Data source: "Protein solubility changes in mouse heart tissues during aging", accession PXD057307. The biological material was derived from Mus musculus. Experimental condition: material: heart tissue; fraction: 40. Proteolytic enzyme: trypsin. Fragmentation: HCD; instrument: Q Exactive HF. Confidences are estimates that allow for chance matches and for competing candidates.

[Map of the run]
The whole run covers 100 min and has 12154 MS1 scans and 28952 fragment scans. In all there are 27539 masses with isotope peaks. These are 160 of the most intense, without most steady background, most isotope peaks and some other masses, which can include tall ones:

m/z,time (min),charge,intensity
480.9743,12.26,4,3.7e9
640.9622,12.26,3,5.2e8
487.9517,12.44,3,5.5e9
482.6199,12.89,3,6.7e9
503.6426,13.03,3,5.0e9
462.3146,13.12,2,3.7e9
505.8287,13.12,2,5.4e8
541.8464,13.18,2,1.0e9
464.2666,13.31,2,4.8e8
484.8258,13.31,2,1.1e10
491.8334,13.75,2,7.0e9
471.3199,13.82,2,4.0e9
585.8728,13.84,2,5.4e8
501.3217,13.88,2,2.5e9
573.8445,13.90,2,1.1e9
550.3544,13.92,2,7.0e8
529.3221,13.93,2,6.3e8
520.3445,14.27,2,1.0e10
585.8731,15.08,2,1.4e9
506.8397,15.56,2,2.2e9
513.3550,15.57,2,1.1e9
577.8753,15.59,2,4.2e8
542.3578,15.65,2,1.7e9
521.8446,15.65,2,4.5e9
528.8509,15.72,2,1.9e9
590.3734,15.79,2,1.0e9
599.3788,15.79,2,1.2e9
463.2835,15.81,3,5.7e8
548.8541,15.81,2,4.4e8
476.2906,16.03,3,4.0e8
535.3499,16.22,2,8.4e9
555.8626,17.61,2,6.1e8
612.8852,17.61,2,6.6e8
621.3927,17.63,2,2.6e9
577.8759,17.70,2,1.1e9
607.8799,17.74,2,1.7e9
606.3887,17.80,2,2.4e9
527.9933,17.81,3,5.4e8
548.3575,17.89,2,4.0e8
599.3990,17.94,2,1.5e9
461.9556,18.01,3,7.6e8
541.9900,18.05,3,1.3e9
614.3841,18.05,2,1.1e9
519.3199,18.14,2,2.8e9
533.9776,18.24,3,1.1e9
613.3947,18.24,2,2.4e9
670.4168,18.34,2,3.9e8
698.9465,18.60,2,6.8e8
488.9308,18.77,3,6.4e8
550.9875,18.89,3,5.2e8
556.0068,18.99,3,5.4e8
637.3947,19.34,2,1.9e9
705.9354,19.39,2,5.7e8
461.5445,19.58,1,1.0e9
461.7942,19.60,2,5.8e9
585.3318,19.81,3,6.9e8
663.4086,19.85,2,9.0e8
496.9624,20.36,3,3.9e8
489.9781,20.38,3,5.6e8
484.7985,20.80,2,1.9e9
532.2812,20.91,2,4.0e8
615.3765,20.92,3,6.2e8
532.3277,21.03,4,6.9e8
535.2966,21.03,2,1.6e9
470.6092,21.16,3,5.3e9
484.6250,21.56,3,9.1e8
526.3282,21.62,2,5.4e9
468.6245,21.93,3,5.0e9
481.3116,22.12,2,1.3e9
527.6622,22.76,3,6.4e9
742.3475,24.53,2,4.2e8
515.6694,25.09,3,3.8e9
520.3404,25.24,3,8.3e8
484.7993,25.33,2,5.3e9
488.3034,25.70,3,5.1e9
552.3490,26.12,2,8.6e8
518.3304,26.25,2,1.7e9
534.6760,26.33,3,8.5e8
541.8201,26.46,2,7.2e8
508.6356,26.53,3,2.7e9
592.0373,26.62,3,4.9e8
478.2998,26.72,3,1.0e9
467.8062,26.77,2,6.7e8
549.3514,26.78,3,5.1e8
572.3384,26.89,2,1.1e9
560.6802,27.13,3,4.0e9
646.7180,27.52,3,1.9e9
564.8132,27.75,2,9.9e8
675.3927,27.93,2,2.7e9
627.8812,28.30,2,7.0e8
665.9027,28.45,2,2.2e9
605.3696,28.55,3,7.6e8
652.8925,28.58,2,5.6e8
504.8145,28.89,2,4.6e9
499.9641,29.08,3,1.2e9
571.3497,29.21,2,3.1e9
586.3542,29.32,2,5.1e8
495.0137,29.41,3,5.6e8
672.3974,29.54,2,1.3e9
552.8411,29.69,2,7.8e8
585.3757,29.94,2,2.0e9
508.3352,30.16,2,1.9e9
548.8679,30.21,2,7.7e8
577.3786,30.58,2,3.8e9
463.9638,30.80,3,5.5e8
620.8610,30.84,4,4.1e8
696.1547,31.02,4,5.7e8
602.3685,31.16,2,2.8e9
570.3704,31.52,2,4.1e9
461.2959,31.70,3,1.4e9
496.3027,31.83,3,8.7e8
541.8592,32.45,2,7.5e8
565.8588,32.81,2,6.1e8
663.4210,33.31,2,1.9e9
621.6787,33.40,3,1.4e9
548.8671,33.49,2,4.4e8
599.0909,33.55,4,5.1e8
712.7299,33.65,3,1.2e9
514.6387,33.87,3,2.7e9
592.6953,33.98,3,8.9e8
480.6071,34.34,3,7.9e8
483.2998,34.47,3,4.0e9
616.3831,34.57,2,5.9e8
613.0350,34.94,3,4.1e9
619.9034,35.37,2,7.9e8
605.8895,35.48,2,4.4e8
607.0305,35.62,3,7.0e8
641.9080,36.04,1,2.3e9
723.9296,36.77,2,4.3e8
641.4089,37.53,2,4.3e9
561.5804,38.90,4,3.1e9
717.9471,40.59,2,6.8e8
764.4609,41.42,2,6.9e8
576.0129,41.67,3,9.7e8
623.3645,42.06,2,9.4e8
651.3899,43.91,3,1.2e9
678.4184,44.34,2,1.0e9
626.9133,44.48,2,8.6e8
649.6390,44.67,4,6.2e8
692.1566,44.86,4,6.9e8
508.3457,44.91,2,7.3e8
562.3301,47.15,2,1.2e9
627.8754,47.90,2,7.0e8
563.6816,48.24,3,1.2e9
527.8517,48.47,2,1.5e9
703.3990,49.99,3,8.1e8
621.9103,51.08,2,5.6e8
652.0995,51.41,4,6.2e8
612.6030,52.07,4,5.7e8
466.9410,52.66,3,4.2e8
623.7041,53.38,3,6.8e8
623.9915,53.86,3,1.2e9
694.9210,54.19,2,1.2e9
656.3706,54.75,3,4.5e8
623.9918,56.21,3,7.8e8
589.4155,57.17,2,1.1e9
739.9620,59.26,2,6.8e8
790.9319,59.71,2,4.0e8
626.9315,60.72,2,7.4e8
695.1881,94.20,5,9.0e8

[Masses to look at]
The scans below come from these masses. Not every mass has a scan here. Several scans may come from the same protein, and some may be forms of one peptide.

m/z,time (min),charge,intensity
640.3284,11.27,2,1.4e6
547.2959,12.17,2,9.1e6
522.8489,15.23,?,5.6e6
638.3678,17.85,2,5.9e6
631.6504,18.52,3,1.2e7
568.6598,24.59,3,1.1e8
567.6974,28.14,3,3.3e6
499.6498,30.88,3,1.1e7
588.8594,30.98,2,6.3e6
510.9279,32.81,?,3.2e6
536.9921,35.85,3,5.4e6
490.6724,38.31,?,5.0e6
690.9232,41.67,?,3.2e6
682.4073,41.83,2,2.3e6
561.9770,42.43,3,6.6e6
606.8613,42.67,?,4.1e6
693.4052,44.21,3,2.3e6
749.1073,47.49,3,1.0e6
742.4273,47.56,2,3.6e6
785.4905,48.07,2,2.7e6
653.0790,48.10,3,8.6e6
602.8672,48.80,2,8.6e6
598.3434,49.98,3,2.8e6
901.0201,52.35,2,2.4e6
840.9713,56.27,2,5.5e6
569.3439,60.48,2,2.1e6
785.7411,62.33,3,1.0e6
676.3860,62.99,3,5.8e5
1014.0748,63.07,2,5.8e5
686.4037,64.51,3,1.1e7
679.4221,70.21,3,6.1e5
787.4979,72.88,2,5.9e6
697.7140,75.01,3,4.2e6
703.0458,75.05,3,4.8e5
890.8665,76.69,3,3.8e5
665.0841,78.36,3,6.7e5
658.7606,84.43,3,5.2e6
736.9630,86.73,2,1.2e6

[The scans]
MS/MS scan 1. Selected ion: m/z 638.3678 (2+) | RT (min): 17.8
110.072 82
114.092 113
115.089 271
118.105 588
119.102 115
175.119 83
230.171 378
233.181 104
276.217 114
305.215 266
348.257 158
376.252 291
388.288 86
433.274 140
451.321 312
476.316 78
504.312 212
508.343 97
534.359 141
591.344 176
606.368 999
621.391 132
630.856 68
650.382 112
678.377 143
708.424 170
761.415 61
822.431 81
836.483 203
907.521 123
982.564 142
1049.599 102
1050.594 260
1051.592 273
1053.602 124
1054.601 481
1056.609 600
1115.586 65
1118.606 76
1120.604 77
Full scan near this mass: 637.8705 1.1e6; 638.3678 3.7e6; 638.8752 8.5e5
Match: (tmtpro)-AGASSM(ox)K(tmtpro) (prob. 0.99)
Fragment ions:
305.22	intact tag
348.26	a1
376.25	b1
433.27	b2
451.32	y1
476.32	a3
504.31	b3
534.36	y2-CH4SO
591.34	b4
606.37	precursor-CH4SO^2
621.39	y3-CH4SO
650.38	a5
678.38	b5
708.42	y4-CH4SO
761.42	b6-CH4SO
836.48	y6-CH4SO

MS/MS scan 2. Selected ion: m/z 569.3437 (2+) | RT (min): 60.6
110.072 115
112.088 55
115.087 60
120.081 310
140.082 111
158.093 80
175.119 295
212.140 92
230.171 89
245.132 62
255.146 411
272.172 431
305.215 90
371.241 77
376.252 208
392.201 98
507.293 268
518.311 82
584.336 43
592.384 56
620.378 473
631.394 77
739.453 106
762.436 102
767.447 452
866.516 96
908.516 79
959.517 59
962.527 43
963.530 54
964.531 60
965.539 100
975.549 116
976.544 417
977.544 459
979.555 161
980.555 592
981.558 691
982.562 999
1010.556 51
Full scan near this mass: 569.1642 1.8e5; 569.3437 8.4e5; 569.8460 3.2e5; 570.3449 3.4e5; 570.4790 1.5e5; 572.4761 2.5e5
Match: (tmtpro)-AMLFVPR (prob. 0.99)
Fragment ions:
112.09	imm R-NH3
120.08	imm F
158.09	y1-NH3
175.12	y1
245.13	internal ML
255.15	y2-NH3
272.17	y2
305.22	intact tag
371.24	y3
376.25	b1
392.20	internal MLF
507.29	b2
518.31	y4
592.38	a3
620.38	b3
631.39	y5
739.45	a4
762.44	y6
767.45	b4
866.52	b5

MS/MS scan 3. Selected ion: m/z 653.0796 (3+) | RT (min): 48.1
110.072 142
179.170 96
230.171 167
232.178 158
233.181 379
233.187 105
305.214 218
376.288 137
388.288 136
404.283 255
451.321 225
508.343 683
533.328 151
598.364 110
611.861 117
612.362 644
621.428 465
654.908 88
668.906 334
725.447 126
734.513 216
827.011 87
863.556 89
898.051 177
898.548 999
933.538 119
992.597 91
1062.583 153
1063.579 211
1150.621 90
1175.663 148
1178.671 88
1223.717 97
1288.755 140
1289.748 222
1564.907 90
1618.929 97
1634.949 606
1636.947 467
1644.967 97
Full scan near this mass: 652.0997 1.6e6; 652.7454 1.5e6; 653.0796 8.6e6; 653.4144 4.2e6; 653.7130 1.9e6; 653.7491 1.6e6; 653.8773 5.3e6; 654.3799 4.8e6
Match: (tmtpro)-VEK(tmtpro)EEIIGK(tmtpro) (prob. 0.99)
Fragment ions:
305.21	intact tag
376.29	a1
404.28	b1
451.32	y1
508.34	y2
533.33	b2
612.36	b5^2
621.43	y3
668.91	b6^2
725.45	b7^2
734.51	y4
863.56	y5
992.60	y6
1223.72	b5

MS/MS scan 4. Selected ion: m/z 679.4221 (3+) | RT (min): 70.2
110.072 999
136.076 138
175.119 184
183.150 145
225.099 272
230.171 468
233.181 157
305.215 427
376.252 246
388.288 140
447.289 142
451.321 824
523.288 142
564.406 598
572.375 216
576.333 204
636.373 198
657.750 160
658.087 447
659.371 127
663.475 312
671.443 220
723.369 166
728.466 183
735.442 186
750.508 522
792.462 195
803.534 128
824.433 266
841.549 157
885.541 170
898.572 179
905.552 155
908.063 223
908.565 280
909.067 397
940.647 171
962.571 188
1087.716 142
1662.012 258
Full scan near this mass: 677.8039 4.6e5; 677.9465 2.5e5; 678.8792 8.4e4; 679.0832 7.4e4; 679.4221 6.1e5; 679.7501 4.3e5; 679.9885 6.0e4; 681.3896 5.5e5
Match: (tmtpro)-AAEM(ox)LLFGK(tmtpro)K(tmtpro) (prob. 0.95)
Fragment ions:
305.22	intact tag
376.25	b1
447.29	b2
451.32	y1
576.33	b3
658.09	precursor-CH4SO^3
659.37	b4-CH4SO
723.37	b4
885.54	b6-CH4SO
940.65	y3
1087.72	y4
Probable second peptide in the scan: (tmtpro)-M(ox)ALVGLGVSHSVLK(tmtpro)/3 at m/z 679.08, with b2 523.29, y2 564.41, b3 636.37, y3 663.48, b4 735.44, y4 750.51, b5 792.46, b6 905.55, b7 962.57

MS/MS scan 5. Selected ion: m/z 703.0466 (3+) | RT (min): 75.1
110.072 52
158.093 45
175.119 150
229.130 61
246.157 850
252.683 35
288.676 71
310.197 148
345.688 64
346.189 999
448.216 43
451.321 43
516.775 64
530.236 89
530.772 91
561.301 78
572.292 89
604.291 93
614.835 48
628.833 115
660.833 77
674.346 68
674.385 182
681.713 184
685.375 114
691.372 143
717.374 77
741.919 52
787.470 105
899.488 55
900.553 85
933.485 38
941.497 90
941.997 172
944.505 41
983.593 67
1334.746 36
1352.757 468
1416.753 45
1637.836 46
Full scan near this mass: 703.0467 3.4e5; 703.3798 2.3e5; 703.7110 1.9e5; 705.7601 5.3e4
Match: (tmtpro)-RDDPSGQM(ox)LLLLSDAR (prob. 0.99)
Fragment ions:
158.09	y1-NH3
175.12	y1
229.13	y2-NH3
246.16	y2
288.68	b2^2
346.19	b3^2
448.22	y4
530.77	b7^2
561.30	y5
604.29	b8^2
660.83	b9^2
674.35	b3-NH3
674.39	y6
681.71	precursor-CH4SO^3
691.37	b3
717.37	b10^2
787.47	y7
900.55	y8
983.59	y9-CH4SO
1352.76	y13-CH4SO
1416.75	y13

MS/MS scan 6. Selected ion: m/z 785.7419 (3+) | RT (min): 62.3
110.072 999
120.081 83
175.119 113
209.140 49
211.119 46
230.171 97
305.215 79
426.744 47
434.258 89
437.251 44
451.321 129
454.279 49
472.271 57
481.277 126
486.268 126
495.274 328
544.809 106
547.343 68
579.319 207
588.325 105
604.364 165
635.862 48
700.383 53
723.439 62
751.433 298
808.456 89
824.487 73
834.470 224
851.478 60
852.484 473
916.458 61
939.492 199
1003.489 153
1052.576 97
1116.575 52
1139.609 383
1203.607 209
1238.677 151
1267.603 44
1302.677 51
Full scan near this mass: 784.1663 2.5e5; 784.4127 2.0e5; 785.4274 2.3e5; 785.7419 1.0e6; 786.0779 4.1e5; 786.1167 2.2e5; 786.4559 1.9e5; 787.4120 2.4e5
Match: (tmtpro)-ELGFTHVSLSSEVM(ox)PM(ox)VR (prob. 0.99)
Fragment ions:
110.07	imm H
120.08	imm F
175.12	y1
305.22	intact tag
434.26	b1
437.25	internal HVSL
454.28	y4-CH4SO
486.27	b6-H2O^2
495.27	b6^2
544.81	b7^2
547.34	b2
579.32	b8-H2O^2
588.33	b8^2
604.36	b3
635.86	b9-H2O^2
700.38	y6-CH4SO
723.44	a4
751.43	b4
824.49	a5
834.47	b5-H2O
852.48	b5
916.46	y8-CH4SO
1003.49	y9-CH4SO
1116.58	y10-CH4SO
1203.61	y11-CH4SO
1267.60	y11
1302.68	y12-CH4SO

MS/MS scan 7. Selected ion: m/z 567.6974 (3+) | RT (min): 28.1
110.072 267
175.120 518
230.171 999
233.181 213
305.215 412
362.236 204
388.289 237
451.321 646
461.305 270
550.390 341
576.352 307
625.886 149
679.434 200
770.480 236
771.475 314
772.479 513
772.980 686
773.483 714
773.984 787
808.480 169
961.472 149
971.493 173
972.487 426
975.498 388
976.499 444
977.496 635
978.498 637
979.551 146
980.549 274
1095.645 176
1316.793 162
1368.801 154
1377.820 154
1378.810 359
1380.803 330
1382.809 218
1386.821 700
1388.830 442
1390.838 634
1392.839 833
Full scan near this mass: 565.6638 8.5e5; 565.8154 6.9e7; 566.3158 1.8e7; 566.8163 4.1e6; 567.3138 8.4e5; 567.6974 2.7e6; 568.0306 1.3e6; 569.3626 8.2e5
Match: (tmtpro)-GVK(tmtpro)EEVK(tmtpro) (prob. 0.90)
Fragment ions:
305.22	intact tag
362.24	b1
451.32	y1
461.31	b2
550.39	y2
576.35	b5^2
625.89	b6^2
679.43	y3
808.48	y4

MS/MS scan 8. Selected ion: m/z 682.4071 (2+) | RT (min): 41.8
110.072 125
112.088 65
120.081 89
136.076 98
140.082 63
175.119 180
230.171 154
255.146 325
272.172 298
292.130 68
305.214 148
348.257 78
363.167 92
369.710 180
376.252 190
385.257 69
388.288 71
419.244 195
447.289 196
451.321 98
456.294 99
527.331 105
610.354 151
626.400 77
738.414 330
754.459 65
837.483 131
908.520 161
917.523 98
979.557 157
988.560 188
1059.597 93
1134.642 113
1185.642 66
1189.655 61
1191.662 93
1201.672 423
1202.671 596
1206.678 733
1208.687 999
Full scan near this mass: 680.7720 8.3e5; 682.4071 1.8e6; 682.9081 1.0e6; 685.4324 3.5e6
Match: (tmtpro)-AAYQVAALPR (prob. 0.99)
Fragment ions:
112.09	imm R-NH3
136.08	imm Y
175.12	y1
255.15	y2-NH3
272.17	y2
305.21	intact tag
348.26	a1
363.17	internal AYQ
376.25	b1
385.26	y3
447.29	b2
456.29	y4
527.33	y5
610.35	b3
626.40	y6
738.41	b4
754.46	y7
837.48	b5
908.52	b6
917.52	y8
979.56	b7
988.56	y9

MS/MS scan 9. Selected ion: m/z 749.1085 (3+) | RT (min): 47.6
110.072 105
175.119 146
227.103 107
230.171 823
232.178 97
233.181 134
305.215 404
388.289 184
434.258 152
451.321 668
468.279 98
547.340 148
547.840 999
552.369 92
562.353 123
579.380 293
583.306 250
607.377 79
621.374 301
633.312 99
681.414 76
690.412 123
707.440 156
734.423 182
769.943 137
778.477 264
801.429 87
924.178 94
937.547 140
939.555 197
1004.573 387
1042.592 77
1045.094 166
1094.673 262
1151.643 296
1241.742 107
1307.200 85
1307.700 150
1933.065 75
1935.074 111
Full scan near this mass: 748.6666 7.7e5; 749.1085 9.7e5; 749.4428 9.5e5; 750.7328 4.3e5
Match: (tmtpro)-EK(tmtpro)LDFPEAQQK(tmtpro) (prob. 0.98)
Fragment ions:
227.10	internal PE
305.22	intact tag
434.26	b1
451.32	y1
547.84	b4^2
562.35	y2-NH3
579.38	y2
621.37	b5^2
690.41	y3-NH3
707.44	y3
734.42	b7^2
769.94	b8^2
778.48	y4
1004.57	y6
1094.67	b4
1151.64	y7
1241.74	b5

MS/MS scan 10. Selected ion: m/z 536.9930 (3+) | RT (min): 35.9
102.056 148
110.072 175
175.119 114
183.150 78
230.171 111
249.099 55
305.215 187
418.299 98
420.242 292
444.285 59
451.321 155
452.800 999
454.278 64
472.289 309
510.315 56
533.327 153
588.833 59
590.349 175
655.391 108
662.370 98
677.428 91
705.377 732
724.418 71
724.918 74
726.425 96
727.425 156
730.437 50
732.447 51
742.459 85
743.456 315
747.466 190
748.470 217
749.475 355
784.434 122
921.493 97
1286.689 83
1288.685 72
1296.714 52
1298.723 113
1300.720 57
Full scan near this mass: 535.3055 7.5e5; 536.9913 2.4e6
Match: (tmtpro)-LGDDPLSRK(tmtpro) (prob. 0.98)
Fragment ions:
305.22	intact tag
418.30	b1
444.29	y5-NH3^2
451.32	y1
452.80	y5^2
454.28	internal PLSR
510.32	y6^2
590.35	b3
677.43	y3-NH3
705.38	b4

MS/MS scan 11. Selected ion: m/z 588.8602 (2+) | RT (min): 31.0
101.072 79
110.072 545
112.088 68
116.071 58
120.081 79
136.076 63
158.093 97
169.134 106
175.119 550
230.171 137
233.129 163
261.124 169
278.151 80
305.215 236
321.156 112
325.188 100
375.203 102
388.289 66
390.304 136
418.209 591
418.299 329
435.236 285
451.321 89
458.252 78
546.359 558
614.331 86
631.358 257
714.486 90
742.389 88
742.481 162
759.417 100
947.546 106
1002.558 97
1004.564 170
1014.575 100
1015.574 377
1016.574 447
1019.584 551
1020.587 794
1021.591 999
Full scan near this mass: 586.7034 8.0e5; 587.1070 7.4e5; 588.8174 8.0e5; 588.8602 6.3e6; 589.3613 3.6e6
Match: (tmtpro)-IQPVPYR (prob. 0.95)
Fragment ions:
101.07	imm Q
112.09	imm R-NH3
136.08	imm Y
158.09	y1-NH3
175.12	y1
305.22	intact tag
321.16	y2-NH3
325.19	internal QPV
390.30	a1
418.21	y3-NH3
418.30	b1
435.24	y3
546.36	b2
614.33	y5-NH3
631.36	y5
714.49	a4
742.39	y6-NH3
742.48	b4
759.42	y6

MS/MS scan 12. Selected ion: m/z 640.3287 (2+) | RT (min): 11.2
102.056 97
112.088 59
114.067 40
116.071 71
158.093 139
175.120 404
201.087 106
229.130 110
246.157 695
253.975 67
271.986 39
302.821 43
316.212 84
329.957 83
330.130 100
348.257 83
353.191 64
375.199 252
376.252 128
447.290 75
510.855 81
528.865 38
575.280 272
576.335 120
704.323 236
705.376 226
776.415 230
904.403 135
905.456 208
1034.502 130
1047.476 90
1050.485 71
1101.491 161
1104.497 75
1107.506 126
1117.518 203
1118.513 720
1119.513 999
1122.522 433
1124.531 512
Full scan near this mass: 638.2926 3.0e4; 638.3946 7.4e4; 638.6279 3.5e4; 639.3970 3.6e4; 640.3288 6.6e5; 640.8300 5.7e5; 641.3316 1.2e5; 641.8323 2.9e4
Match: (tmtpro)-AAEEAEEAR (prob. 0.99)
Fragment ions:
102.06	imm E
112.09	imm R-NH3
158.09	y1-NH3
175.12	y1
201.09	internal AE
229.13	y2-NH3
246.16	y2
330.13	internal AEE
348.26	a1
375.20	y3
376.25	b1
447.29	b2
575.28	y5
576.34	b3
704.32	y6
705.38	b4
776.42	b5
904.40	y8
905.46	b6
1034.50	b7

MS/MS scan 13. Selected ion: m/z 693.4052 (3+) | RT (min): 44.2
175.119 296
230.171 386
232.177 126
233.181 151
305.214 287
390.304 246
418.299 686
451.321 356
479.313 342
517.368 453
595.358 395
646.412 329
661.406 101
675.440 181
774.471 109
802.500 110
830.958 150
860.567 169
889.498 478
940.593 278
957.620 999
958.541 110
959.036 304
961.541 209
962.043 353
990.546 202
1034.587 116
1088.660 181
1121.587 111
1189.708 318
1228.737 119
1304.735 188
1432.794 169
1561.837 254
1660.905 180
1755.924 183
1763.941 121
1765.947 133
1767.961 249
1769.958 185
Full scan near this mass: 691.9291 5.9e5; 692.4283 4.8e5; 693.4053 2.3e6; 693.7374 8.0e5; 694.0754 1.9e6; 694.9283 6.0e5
Match: (tmtpro)-IVEQDTMPPK(tmtpro)GVR (prob. 0.99)
Fragment ions:
175.12	y1
305.21	intact tag
390.30	a1
418.30	b1
479.31	y6^2
517.37	b2
595.36	y8^2
646.41	b3
774.47	b4
830.96	y12^2
860.57	y5
889.50	b5
940.59	y6-NH3
957.62	y6
990.55	b6
1088.66	y7
1121.59	b7
1189.71	y8
1304.74	y9
1432.79	y10
1561.84	y11
1660.91	y12

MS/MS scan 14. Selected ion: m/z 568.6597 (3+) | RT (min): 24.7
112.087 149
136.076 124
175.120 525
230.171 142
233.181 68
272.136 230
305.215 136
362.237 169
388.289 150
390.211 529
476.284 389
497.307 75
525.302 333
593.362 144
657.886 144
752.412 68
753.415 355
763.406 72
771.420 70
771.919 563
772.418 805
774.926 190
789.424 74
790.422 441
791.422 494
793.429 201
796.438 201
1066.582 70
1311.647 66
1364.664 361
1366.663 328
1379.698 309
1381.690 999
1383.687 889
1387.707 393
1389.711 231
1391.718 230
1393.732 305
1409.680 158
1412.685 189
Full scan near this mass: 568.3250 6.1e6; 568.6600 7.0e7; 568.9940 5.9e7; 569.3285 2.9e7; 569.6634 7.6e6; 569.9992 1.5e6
Match: (tmtpro)-GYLDK(tmtpro)ETNR (prob. 0.99)
Fragment ions:
112.09	imm R-NH3
136.08	imm Y
175.12	y1
272.14	y2-NH3
305.22	intact tag
362.24	b1
390.21	y3
476.28	y5^2
497.31	a2
525.30	b2
593.36	b5^2
657.89	b6^2
753.42	b4
1066.58	y6

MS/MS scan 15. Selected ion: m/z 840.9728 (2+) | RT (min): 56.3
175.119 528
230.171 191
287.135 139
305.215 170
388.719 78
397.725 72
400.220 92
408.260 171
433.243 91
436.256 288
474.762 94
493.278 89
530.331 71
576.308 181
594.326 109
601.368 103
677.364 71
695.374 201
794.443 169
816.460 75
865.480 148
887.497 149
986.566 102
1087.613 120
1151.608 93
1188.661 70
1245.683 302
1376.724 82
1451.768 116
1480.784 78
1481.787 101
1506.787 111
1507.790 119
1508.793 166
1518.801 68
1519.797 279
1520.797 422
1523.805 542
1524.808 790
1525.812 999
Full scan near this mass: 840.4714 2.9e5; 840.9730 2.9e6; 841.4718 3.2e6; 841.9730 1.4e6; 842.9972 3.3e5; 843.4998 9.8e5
Match: (tmtpro)-MGTTVATNALLER (prob. 0.99)
Fragment ions:
175.12	y1
287.14	y2-NH3
305.22	intact tag
400.22	y3-NH3
408.26	a1
436.26	b1
493.28	b2
530.33	y4
594.33	b3
601.37	y5
677.36	b4-H2O
695.37	b4
794.44	b5
816.46	y7
865.48	b6
887.50	y8
986.57	y9
1087.61	y10
1151.61	b9
1188.66	y11
1245.68	y12

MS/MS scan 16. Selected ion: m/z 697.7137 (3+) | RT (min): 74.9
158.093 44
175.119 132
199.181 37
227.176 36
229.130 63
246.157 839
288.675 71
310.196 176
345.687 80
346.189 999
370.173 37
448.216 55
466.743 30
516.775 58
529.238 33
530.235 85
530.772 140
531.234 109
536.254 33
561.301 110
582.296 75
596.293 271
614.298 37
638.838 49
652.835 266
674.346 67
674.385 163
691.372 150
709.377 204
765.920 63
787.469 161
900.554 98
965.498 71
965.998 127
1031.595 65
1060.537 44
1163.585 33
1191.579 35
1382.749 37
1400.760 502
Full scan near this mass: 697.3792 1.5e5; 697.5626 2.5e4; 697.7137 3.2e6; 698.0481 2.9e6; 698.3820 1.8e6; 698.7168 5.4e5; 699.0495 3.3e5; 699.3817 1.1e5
Compared with scan 5, the neutral mass is about 16.00 Da lighter. Shared peaks include that scan's b7^2, y1, y2, y4, y5, y6, y7 and y8. Shifted by that mass, divided by the ion's charge: scan 5's b8^2 to 596.29, b9^2 to 652.84, b10^2 to 709.38, y13 to 1400.76.
Match: (tmtpro)-RDDPSGQMLLLLSDAR (prob. 0.99)
Fragment ions:
158.09	y1-NH3
175.12	y1
199.18	internal LL-CO
227.18	internal LL
229.13	y2-NH3
246.16	y2
288.68	b2^2
346.19	b3^2
370.17	internal PSGQ
448.22	y4
466.74	b6^2
530.77	b7^2
561.30	y5
596.29	b8^2
614.30	internal PSGQML
652.84	b9^2
674.35	b3-NH3
674.39	y6
691.37	b3
709.38	b10^2
765.92	b11^2
787.47	y7
900.55	y8
1031.60	y9
1060.54	b7
1163.59	a8
1191.58	b8
1382.75	y13-H2O
1400.76	y13

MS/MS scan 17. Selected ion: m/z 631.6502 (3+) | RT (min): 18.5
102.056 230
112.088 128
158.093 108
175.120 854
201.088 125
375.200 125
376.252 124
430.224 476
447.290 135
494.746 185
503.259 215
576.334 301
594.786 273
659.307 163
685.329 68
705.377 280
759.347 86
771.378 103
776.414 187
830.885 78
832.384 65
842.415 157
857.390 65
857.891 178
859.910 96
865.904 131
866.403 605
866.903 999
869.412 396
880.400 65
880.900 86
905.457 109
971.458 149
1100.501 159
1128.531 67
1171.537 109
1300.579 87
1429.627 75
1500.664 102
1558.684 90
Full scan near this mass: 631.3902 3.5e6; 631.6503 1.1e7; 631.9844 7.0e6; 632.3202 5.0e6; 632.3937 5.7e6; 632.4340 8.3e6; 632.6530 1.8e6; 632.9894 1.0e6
Compared with scan 12, the neutral mass is about 613.29 Da heavier. Recurring here: that scan's b1, b2, b3, b4, b5, b6 and y1.
Match: (tmtpro)-AAEEAEEAREQAER (prob. 0.99)
Fragment ions:
102.06	imm E
112.09	imm R-NH3
158.09	y1-NH3
175.12	y1
201.09	internal AE
375.20	y3
376.25	b1
430.22	y7^2
447.29	b2
494.75	y8^2
503.26	y4
576.33	b3
594.79	y10^2
659.31	y11^2
705.38	b4
759.35	y13^2
771.38	y6-NH3
776.41	b5
842.42	y7-NH3
859.91	b13^2
905.46	b6
971.46	y8-NH3
1100.50	y9-NH3
1171.54	y10-NH3
1300.58	y11-NH3
1429.63	y12-NH3
1500.66	y13-NH3

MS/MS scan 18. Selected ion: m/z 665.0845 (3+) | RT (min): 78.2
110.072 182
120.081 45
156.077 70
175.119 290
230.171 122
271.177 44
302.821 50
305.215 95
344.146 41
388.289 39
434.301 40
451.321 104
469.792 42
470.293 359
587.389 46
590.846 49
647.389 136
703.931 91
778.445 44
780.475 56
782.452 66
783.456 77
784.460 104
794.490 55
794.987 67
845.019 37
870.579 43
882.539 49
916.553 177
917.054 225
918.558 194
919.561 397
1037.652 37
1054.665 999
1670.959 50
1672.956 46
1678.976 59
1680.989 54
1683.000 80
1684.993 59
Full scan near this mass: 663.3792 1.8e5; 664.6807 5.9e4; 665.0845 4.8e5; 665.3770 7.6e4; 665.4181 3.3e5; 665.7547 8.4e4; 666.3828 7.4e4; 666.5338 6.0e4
Match: (tmtpro)-SK(tmtpro)DPSGLLISVIR (prob. 0.99)
Fragment ions:
175.12	y1
271.18	y2-NH3
305.22	intact tag
470.29	b3^2
587.39	y5
590.85	b6^2
647.39	b7^2
703.93	b8^2
794.99	b10-H2O^2
870.58	y8
1054.67	y10

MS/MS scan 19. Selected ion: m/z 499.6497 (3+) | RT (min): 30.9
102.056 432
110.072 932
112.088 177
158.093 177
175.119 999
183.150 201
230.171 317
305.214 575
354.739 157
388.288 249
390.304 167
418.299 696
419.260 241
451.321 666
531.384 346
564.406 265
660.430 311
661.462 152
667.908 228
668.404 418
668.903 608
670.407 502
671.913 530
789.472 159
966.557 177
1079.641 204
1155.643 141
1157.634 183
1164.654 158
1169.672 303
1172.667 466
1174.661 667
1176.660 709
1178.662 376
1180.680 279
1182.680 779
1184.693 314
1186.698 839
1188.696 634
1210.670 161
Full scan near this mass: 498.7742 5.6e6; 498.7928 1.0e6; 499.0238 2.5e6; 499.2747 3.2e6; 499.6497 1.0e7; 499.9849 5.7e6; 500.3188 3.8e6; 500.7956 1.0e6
Match: (tmtpro)-LIEETK(tmtpro)R (prob. 0.99)
Fragment ions:
102.06	imm E
112.09	imm R-NH3
158.09	y1-NH3
175.12	y1
305.21	intact tag
354.74	y3^2
390.30	a1
418.30	b1
419.26	y4^2
531.38	b2
660.43	b3
789.47	b4
966.56	y5
1079.64	y6

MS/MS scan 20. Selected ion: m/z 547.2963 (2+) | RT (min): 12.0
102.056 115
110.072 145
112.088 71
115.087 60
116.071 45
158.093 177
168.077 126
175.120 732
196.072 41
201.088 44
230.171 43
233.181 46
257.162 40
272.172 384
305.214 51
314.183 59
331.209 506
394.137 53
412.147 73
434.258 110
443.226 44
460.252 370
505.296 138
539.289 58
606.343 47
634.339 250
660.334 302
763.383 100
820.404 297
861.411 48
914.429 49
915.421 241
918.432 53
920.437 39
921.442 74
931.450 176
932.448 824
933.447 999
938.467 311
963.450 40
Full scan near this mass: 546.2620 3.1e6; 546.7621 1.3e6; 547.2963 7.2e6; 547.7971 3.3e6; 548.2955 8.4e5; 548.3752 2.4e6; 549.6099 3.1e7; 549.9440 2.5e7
Match: (tmtpro)-EAEEGVR (prob. 0.99)
Fragment ions:
102.06	imm E
112.09	imm R-NH3
158.09	y1-NH3
175.12	y1
201.09	internal AE
257.16	y2-NH3
305.21	intact tag
314.18	y3-NH3
331.21	y3
434.26	b1
443.23	y4-NH3
460.25	y4
505.30	b2
606.34	a3
634.34	b3
660.33	y6
763.38	b4
820.40	b5

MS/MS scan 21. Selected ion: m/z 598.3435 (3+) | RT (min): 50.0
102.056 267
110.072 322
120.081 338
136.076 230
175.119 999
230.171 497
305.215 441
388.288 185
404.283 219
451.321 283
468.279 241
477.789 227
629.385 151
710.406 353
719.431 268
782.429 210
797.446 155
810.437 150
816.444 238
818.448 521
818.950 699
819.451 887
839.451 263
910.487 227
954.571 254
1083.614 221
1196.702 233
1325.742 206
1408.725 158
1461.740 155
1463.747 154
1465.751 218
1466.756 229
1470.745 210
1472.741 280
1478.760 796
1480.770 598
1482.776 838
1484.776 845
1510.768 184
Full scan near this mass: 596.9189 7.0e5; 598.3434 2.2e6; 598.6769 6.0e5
Match: (tmtpro)-YELEAFK(tmtpro)ER (prob. 0.99)
Fragment ions:
102.06	imm E
120.08	imm F
136.08	imm Y
175.12	y1
305.22	intact tag
468.28	b1
477.79	y5^2
710.41	b3
839.45	b4
910.49	b5
954.57	y5
1083.61	y6
1196.70	y7
1325.74	y8

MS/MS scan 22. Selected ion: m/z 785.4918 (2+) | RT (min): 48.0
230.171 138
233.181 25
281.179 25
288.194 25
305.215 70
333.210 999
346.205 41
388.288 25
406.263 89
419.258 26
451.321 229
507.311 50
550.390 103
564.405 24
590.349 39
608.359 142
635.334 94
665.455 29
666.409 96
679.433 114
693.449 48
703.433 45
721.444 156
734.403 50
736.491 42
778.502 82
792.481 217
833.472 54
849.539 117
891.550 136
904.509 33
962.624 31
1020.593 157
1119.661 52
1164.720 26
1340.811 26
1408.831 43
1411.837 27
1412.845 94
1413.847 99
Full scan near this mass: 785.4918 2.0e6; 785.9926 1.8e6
Match: (tmtpro)-TTTIAVEVK(tmtpro) (prob. 0.99)
Fragment ions:
305.22	intact tag
406.26	b1
451.32	y1
507.31	b2
550.39	y2
590.35	b3-H2O
608.36	b3
679.43	y3
693.45	a4
703.43	b4-H2O
721.44	b4
778.50	y4
792.48	b5
849.54	y5
891.55	b6
962.62	y6
1020.59	b7
1119.66	b8
1164.72	y8

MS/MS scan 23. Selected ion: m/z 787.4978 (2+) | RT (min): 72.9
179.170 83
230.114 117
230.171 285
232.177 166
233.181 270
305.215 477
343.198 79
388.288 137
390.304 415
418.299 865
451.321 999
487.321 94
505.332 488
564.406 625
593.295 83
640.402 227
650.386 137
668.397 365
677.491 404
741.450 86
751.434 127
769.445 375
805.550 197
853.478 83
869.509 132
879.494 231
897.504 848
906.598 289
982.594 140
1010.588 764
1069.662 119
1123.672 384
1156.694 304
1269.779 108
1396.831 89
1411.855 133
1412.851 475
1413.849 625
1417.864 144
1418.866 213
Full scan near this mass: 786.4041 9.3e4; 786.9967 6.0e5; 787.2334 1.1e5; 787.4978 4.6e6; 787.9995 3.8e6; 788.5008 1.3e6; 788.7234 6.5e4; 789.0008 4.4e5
Match: (tmtpro)-LSYTQLLK(tmtpro) (prob. 0.99)
Fragment ions:
230.11	internal TQ
305.22	intact tag
343.20	internal TQL
390.30	a1
418.30	b1
451.32	y1
487.32	b2-H2O
505.33	b2
564.41	y2
640.40	a3
650.39	b3-H2O
668.40	b3
677.49	y3
741.45	a4
751.43	b4-H2O
769.45	b4
805.55	y4
869.51	a5
879.49	b5-H2O
897.50	b5
906.60	y5
982.59	a6
1010.59	b6
1069.66	y6
1123.67	b7
1156.69	y7

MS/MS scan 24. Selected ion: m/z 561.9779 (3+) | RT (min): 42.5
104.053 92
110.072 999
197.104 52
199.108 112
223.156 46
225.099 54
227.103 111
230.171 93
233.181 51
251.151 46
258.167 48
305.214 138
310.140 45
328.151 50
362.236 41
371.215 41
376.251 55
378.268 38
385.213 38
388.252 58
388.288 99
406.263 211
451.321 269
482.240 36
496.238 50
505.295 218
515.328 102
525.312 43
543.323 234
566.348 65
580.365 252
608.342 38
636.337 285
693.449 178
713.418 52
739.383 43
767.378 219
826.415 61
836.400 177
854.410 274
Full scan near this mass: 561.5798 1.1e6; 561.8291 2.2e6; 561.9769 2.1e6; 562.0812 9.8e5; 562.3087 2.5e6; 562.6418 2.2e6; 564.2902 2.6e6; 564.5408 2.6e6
Match: (tmtpro)-AEMMSHLEK(tmtpro) (prob. 0.99)
Fragment ions:
104.05	imm M
110.07	imm H
197.10	internal SH-CO
223.16	internal HL-CO
225.10	internal SH
251.15	internal HL
305.21	intact tag
376.25	b1
451.32	y1
496.24	b6^2
505.30	b2
580.37	y2
608.34	a3
636.34	b3
693.45	y3
739.38	a4
767.38	b4
826.42	a5
836.40	b5-H2O
854.41	b5

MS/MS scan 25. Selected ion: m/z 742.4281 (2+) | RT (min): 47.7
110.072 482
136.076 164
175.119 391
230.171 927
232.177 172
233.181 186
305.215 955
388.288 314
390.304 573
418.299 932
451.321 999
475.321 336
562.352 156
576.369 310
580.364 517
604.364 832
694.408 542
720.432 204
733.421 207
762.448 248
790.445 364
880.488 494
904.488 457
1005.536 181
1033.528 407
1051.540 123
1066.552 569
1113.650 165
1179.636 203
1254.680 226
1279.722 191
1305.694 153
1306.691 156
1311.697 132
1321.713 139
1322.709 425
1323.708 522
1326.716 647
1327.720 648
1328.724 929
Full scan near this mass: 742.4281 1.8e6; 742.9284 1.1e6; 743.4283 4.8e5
Match: (tmtpro)-LGEWNEK(tmtpro) (prob. 0.99)
Fragment ions:
305.22	intact tag
390.30	a1
418.30	b1
451.32	y1
475.32	b2
562.35	y2-H2O
576.37	a3
580.36	y2
604.36	b3
694.41	y3
733.42	precursor-H2O^2
762.45	a4
790.45	b4
880.49	y4
904.49	b5
1005.54	a6
1033.53	b6
1066.55	y6

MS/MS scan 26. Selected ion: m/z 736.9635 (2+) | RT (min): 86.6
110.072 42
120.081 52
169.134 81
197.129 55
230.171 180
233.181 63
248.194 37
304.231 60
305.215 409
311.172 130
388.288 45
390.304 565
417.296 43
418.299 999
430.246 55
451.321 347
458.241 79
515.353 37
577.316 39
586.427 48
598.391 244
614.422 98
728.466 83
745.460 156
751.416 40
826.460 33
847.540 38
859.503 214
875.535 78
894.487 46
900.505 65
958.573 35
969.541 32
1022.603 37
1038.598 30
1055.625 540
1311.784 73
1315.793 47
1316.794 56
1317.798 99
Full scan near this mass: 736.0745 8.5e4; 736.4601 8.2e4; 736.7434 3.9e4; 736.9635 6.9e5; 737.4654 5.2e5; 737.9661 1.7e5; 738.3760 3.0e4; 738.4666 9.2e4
Match: (tmtpro)-LPVNFFK(tmtpro) (prob. 0.99)
Fragment ions:
120.08	imm F
169.13	internal PV-CO
197.13	internal PV
305.22	intact tag
311.17	internal PVN
390.30	a1
418.30	b1
451.32	y1
458.24	internal PVNF
515.35	b2
586.43	a3
598.39	y2
614.42	b3
728.47	b4
745.46	y3
847.54	a5
859.50	y4
875.54	b5
958.57	y5
1022.60	b6
1038.60	y6-NH3
1055.63	y6

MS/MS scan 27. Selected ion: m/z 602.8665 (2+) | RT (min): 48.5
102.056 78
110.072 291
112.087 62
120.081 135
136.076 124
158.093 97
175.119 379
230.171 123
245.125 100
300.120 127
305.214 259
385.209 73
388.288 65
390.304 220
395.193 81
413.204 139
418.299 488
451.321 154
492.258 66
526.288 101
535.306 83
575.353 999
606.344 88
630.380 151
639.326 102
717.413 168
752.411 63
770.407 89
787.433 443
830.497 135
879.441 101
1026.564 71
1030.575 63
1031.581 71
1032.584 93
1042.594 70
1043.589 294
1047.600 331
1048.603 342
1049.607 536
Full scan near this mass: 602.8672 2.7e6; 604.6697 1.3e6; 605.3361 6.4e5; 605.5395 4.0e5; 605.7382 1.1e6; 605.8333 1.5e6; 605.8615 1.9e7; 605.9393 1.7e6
Match: (tmtpro)-IPDSIISR (prob. 0.99)
Fragment ions:
112.09	imm R-NH3
158.09	y1-NH3
175.12	y1
245.13	y2-NH3
300.12	internal PDS
305.21	intact tag
390.30	a1
413.20	internal PDSI
418.30	b1
526.29	internal PDSII
575.35	y5
630.38	b3
717.41	b4
770.41	y7-NH3
787.43	y7
830.50	b5

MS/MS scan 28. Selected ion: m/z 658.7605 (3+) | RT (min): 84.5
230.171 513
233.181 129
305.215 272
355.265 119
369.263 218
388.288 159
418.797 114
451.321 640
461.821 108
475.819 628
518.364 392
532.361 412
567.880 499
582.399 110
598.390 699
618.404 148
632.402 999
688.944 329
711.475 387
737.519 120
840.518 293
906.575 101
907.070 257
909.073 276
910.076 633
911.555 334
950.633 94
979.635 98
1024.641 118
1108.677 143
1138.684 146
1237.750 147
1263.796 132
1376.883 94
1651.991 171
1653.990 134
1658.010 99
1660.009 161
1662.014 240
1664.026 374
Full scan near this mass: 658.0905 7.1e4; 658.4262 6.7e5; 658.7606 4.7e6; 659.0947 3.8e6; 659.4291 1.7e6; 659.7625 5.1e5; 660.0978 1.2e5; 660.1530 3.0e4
Match: (tmtpro)-K(tmtpro)VNLAELFK(tmtpro) (prob. 0.99)
Fragment ions:
305.22	intact tag
369.26	b1^2
418.80	b2^2
451.32	y1
475.82	b3^2
532.36	b4^2
567.88	b5^2
598.39	y2
632.40	b6^2
688.94	b7^2
711.48	y3
737.52	b1
840.52	y4
911.56	y5
950.63	b3
1024.64	y6
1138.68	y7
1237.75	y8
1263.80	b6
1376.88	b7

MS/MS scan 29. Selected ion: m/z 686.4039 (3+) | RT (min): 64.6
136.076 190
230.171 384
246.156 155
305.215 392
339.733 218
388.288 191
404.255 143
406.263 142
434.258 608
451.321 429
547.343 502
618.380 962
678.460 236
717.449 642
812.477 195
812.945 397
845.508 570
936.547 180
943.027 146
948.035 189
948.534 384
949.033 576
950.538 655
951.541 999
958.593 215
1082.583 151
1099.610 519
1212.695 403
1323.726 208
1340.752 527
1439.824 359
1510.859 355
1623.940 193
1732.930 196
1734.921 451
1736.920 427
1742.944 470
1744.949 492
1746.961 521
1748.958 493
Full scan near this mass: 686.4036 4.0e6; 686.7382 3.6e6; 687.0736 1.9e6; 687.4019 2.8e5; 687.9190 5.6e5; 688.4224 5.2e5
Match: (tmtpro)-ELAVQIYEEARK(tmtpro) (prob. 0.99)
Fragment ions:
136.08	imm Y
305.22	intact tag
339.73	y3^2
404.26	y4^2
406.26	a1
434.26	b1
451.32	y1
547.34	b2
618.38	b3
678.46	y3
717.45	b4
812.48	y11^2
845.51	b5
936.55	y5
958.59	b6
1082.58	y6-NH3
1099.61	y6
1212.70	y7
1323.73	y8-NH3
1340.75	y8
1439.82	y9
1510.86	y10
1623.94	y11

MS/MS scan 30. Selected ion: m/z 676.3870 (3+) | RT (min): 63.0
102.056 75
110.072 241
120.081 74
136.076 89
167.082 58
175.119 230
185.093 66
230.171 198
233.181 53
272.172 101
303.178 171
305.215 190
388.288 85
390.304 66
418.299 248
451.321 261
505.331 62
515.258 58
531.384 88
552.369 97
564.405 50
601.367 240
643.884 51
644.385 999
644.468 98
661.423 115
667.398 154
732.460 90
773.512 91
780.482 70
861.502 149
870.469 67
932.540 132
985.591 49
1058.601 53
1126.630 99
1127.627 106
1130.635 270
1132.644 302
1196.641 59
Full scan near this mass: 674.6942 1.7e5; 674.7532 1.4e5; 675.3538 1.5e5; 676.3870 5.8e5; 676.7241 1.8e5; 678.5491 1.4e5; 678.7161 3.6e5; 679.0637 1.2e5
Match: (tmtpro)-ISVGAEAPSMIDTK(tmtpro) (prob. 0.99)
Fragment ions:
102.06	imm E
305.22	intact tag
390.30	a1
418.30	b1
451.32	y1
505.33	b2
552.37	y2
661.42	b4
667.40	y3
732.46	b5
780.48	y4
861.50	b6
932.54	b7

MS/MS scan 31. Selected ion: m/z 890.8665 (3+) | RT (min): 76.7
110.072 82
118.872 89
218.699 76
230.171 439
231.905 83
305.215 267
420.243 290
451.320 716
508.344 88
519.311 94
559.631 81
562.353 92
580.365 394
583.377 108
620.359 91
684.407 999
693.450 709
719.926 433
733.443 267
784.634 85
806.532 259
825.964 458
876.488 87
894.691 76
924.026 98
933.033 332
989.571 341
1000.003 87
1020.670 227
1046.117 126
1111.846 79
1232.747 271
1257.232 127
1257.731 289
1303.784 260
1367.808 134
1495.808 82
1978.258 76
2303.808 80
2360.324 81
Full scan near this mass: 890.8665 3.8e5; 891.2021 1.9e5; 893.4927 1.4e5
Match: (tmtpro)-DVTIK(tmtpro)SDAPDTLLLEK(tmtpro) (prob. 0.99)
Fragment ions:
305.22	intact tag
420.24	b1
451.32	y1
519.31	b2
562.35	y2-H2O
580.37	y2
583.38	b5^2
620.36	b3
684.41	b7^2
693.45	y3
719.93	b8^2
733.44	b4
806.53	y4
825.96	b10^2
876.49	b11^2
924.03	b12-H2O^2
933.03	b12^2
989.57	b13^2
1020.67	y6
1046.12	b14^2
1232.75	y8
1303.78	y9
1367.81	b7

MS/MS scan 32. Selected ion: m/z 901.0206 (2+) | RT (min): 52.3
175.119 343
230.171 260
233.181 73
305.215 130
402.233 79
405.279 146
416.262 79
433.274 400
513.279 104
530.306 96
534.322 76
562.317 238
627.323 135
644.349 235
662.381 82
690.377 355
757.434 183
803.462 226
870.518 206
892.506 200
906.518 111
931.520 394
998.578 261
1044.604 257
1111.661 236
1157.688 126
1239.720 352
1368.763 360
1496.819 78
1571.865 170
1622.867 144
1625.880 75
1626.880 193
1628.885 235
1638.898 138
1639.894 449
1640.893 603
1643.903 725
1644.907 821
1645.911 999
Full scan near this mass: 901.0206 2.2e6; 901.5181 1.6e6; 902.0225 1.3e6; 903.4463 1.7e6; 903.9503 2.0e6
Match: (tmtpro)-QEQLQLINNQLR (prob. 0.99)
Fragment ions:
175.12	y1
305.22	intact tag
405.28	a1
416.26	y3
433.27	b1
513.28	y4-NH3
530.31	y4
534.32	a2
562.32	b2
627.32	y5-NH3
644.35	y5
662.38	a3
690.38	b3
757.43	y6
803.46	b4
870.52	y7
892.51	precursor-NH3^2
931.52	b5
998.58	y8
1044.60	b6
1111.66	y9
1157.69	b7
1239.72	y10
1368.76	y11
1496.82	b10-NH3

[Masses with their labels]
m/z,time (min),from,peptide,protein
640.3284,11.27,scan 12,(tmtpro)-AAEEAEEAR,Plec
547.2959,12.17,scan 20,(tmtpro)-EAEEGVR,Plec
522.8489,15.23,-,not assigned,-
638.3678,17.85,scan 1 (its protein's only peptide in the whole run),(tmtpro)-AGASSM(ox)K(tmtpro),Snx9 (rests on one peptide)
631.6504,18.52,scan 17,(tmtpro)-AAEEAEEAREQAER,Plec
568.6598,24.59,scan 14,(tmtpro)-GYLDK(tmtpro)ETNR,Plec
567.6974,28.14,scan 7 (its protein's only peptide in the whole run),(tmtpro)-GVK(tmtpro)EEVK(tmtpro),Hdac1 (rests on one peptide)
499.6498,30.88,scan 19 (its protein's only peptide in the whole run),(tmtpro)-LIEETK(tmtpro)R,Filip1l (rests on one peptide)
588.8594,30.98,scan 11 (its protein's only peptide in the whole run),(tmtpro)-IQPVPYR,Rcc1l (rests on one peptide)
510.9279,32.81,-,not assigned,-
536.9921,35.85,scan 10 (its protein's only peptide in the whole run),(tmtpro)-LGDDPLSRK(tmtpro),Eif3a (rests on one peptide)
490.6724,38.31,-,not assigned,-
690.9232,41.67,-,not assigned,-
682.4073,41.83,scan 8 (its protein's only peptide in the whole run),(tmtpro)-AAYQVAALPR,Rida (rests on one peptide)
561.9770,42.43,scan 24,(tmtpro)-AEMMSHLEK(tmtpro),Xirp2
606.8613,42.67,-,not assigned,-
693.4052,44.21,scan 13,(tmtpro)-IVEQDTMPPK(tmtpro)GVR,Ddx3x (or a close relative)
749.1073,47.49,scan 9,(tmtpro)-EK(tmtpro)LDFPEAQQK(tmtpro),Znf638
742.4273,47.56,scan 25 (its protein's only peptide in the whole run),(tmtpro)-LGEWNEK(tmtpro),Tpd52l2 (rests on one peptide)
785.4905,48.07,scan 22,(tmtpro)-TTTIAVEVK(tmtpro),Hdlbp
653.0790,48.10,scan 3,(tmtpro)-VEK(tmtpro)EEIIGK(tmtpro),Xirp2
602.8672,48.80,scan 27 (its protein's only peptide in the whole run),(tmtpro)-IPDSIISR,Gphn (rests on one peptide)
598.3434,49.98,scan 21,(tmtpro)-YELEAFK(tmtpro)ER,Cdc37
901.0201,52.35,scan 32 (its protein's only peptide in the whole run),(tmtpro)-QEQLQLINNQLR,Limch1 (rests on one peptide)
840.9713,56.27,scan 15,(tmtpro)-MGTTVATNALLER,Oplah
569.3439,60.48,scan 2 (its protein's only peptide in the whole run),(tmtpro)-AMLFVPR,Xpnpep3 (rests on one peptide)
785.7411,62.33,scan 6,(tmtpro)-ELGFTHVSLSSEVM(ox)PM(ox)VR,Oplah
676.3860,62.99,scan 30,(tmtpro)-ISVGAEAPSMIDTK(tmtpro),Oplah
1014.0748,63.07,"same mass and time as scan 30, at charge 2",(tmtpro)-ISVGAEAPSMIDTK(tmtpro),Oplah
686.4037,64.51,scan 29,(tmtpro)-ELAVQIYEEARK(tmtpro),Ddx3x (or a close relative)
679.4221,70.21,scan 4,(tmtpro)-AAEM(ox)LLFGK(tmtpro)K(tmtpro),Eci2 (or a close relative)
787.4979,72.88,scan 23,(tmtpro)-LSYTQLLK(tmtpro),Plec
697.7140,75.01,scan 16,(tmtpro)-RDDPSGQMLLLLSDAR,Plec
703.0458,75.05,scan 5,(tmtpro)-RDDPSGQM(ox)LLLLSDAR,Plec
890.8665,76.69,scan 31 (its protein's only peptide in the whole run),(tmtpro)-DVTIK(tmtpro)SDAPDTLLLEK(tmtpro),Rabggtb (rests on one peptide)
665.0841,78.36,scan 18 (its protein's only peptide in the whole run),(tmtpro)-SK(tmtpro)DPSGLLISVIR,Exoc4 (rests on one peptide)
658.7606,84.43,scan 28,(tmtpro)-K(tmtpro)VNLAELFK(tmtpro),Prdx5
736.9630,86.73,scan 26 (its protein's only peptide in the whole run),(tmtpro)-LPVNFFK(tmtpro),Apobec2 (rests on one peptide)

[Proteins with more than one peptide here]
- Scans 3 and 24: 2 peptides of Xin actin-binding repeat-containing protein 2 (Xirp2, Q4U4S6). These scans cover residues 93-101 and 1313-1321 of its 3784 residues.
- Scans 5, 12, 14, 16, 17, 20 and 23: 6 peptides of Plectin (Plec, Q9QXS1). These scans cover residues 2234-2247, 2706-2712, 3305-3313, 3999-4006 and 4010-4025 of its 4691 residues.
- Scans 6, 15 and 30: 3 peptides of 5-oxoprolinase (Oplah, Q8K010). These scans cover residues 79-91, 210-227 and 719-732 of its 1288 residues.
- Scans 13 and 29: 2 peptides of ATP-dependent RNA helicase DDX3X (Ddx3x, Q62167). These scans cover residues 277-288 and 364-376 of its 662 residues. Each could also come from a close relative.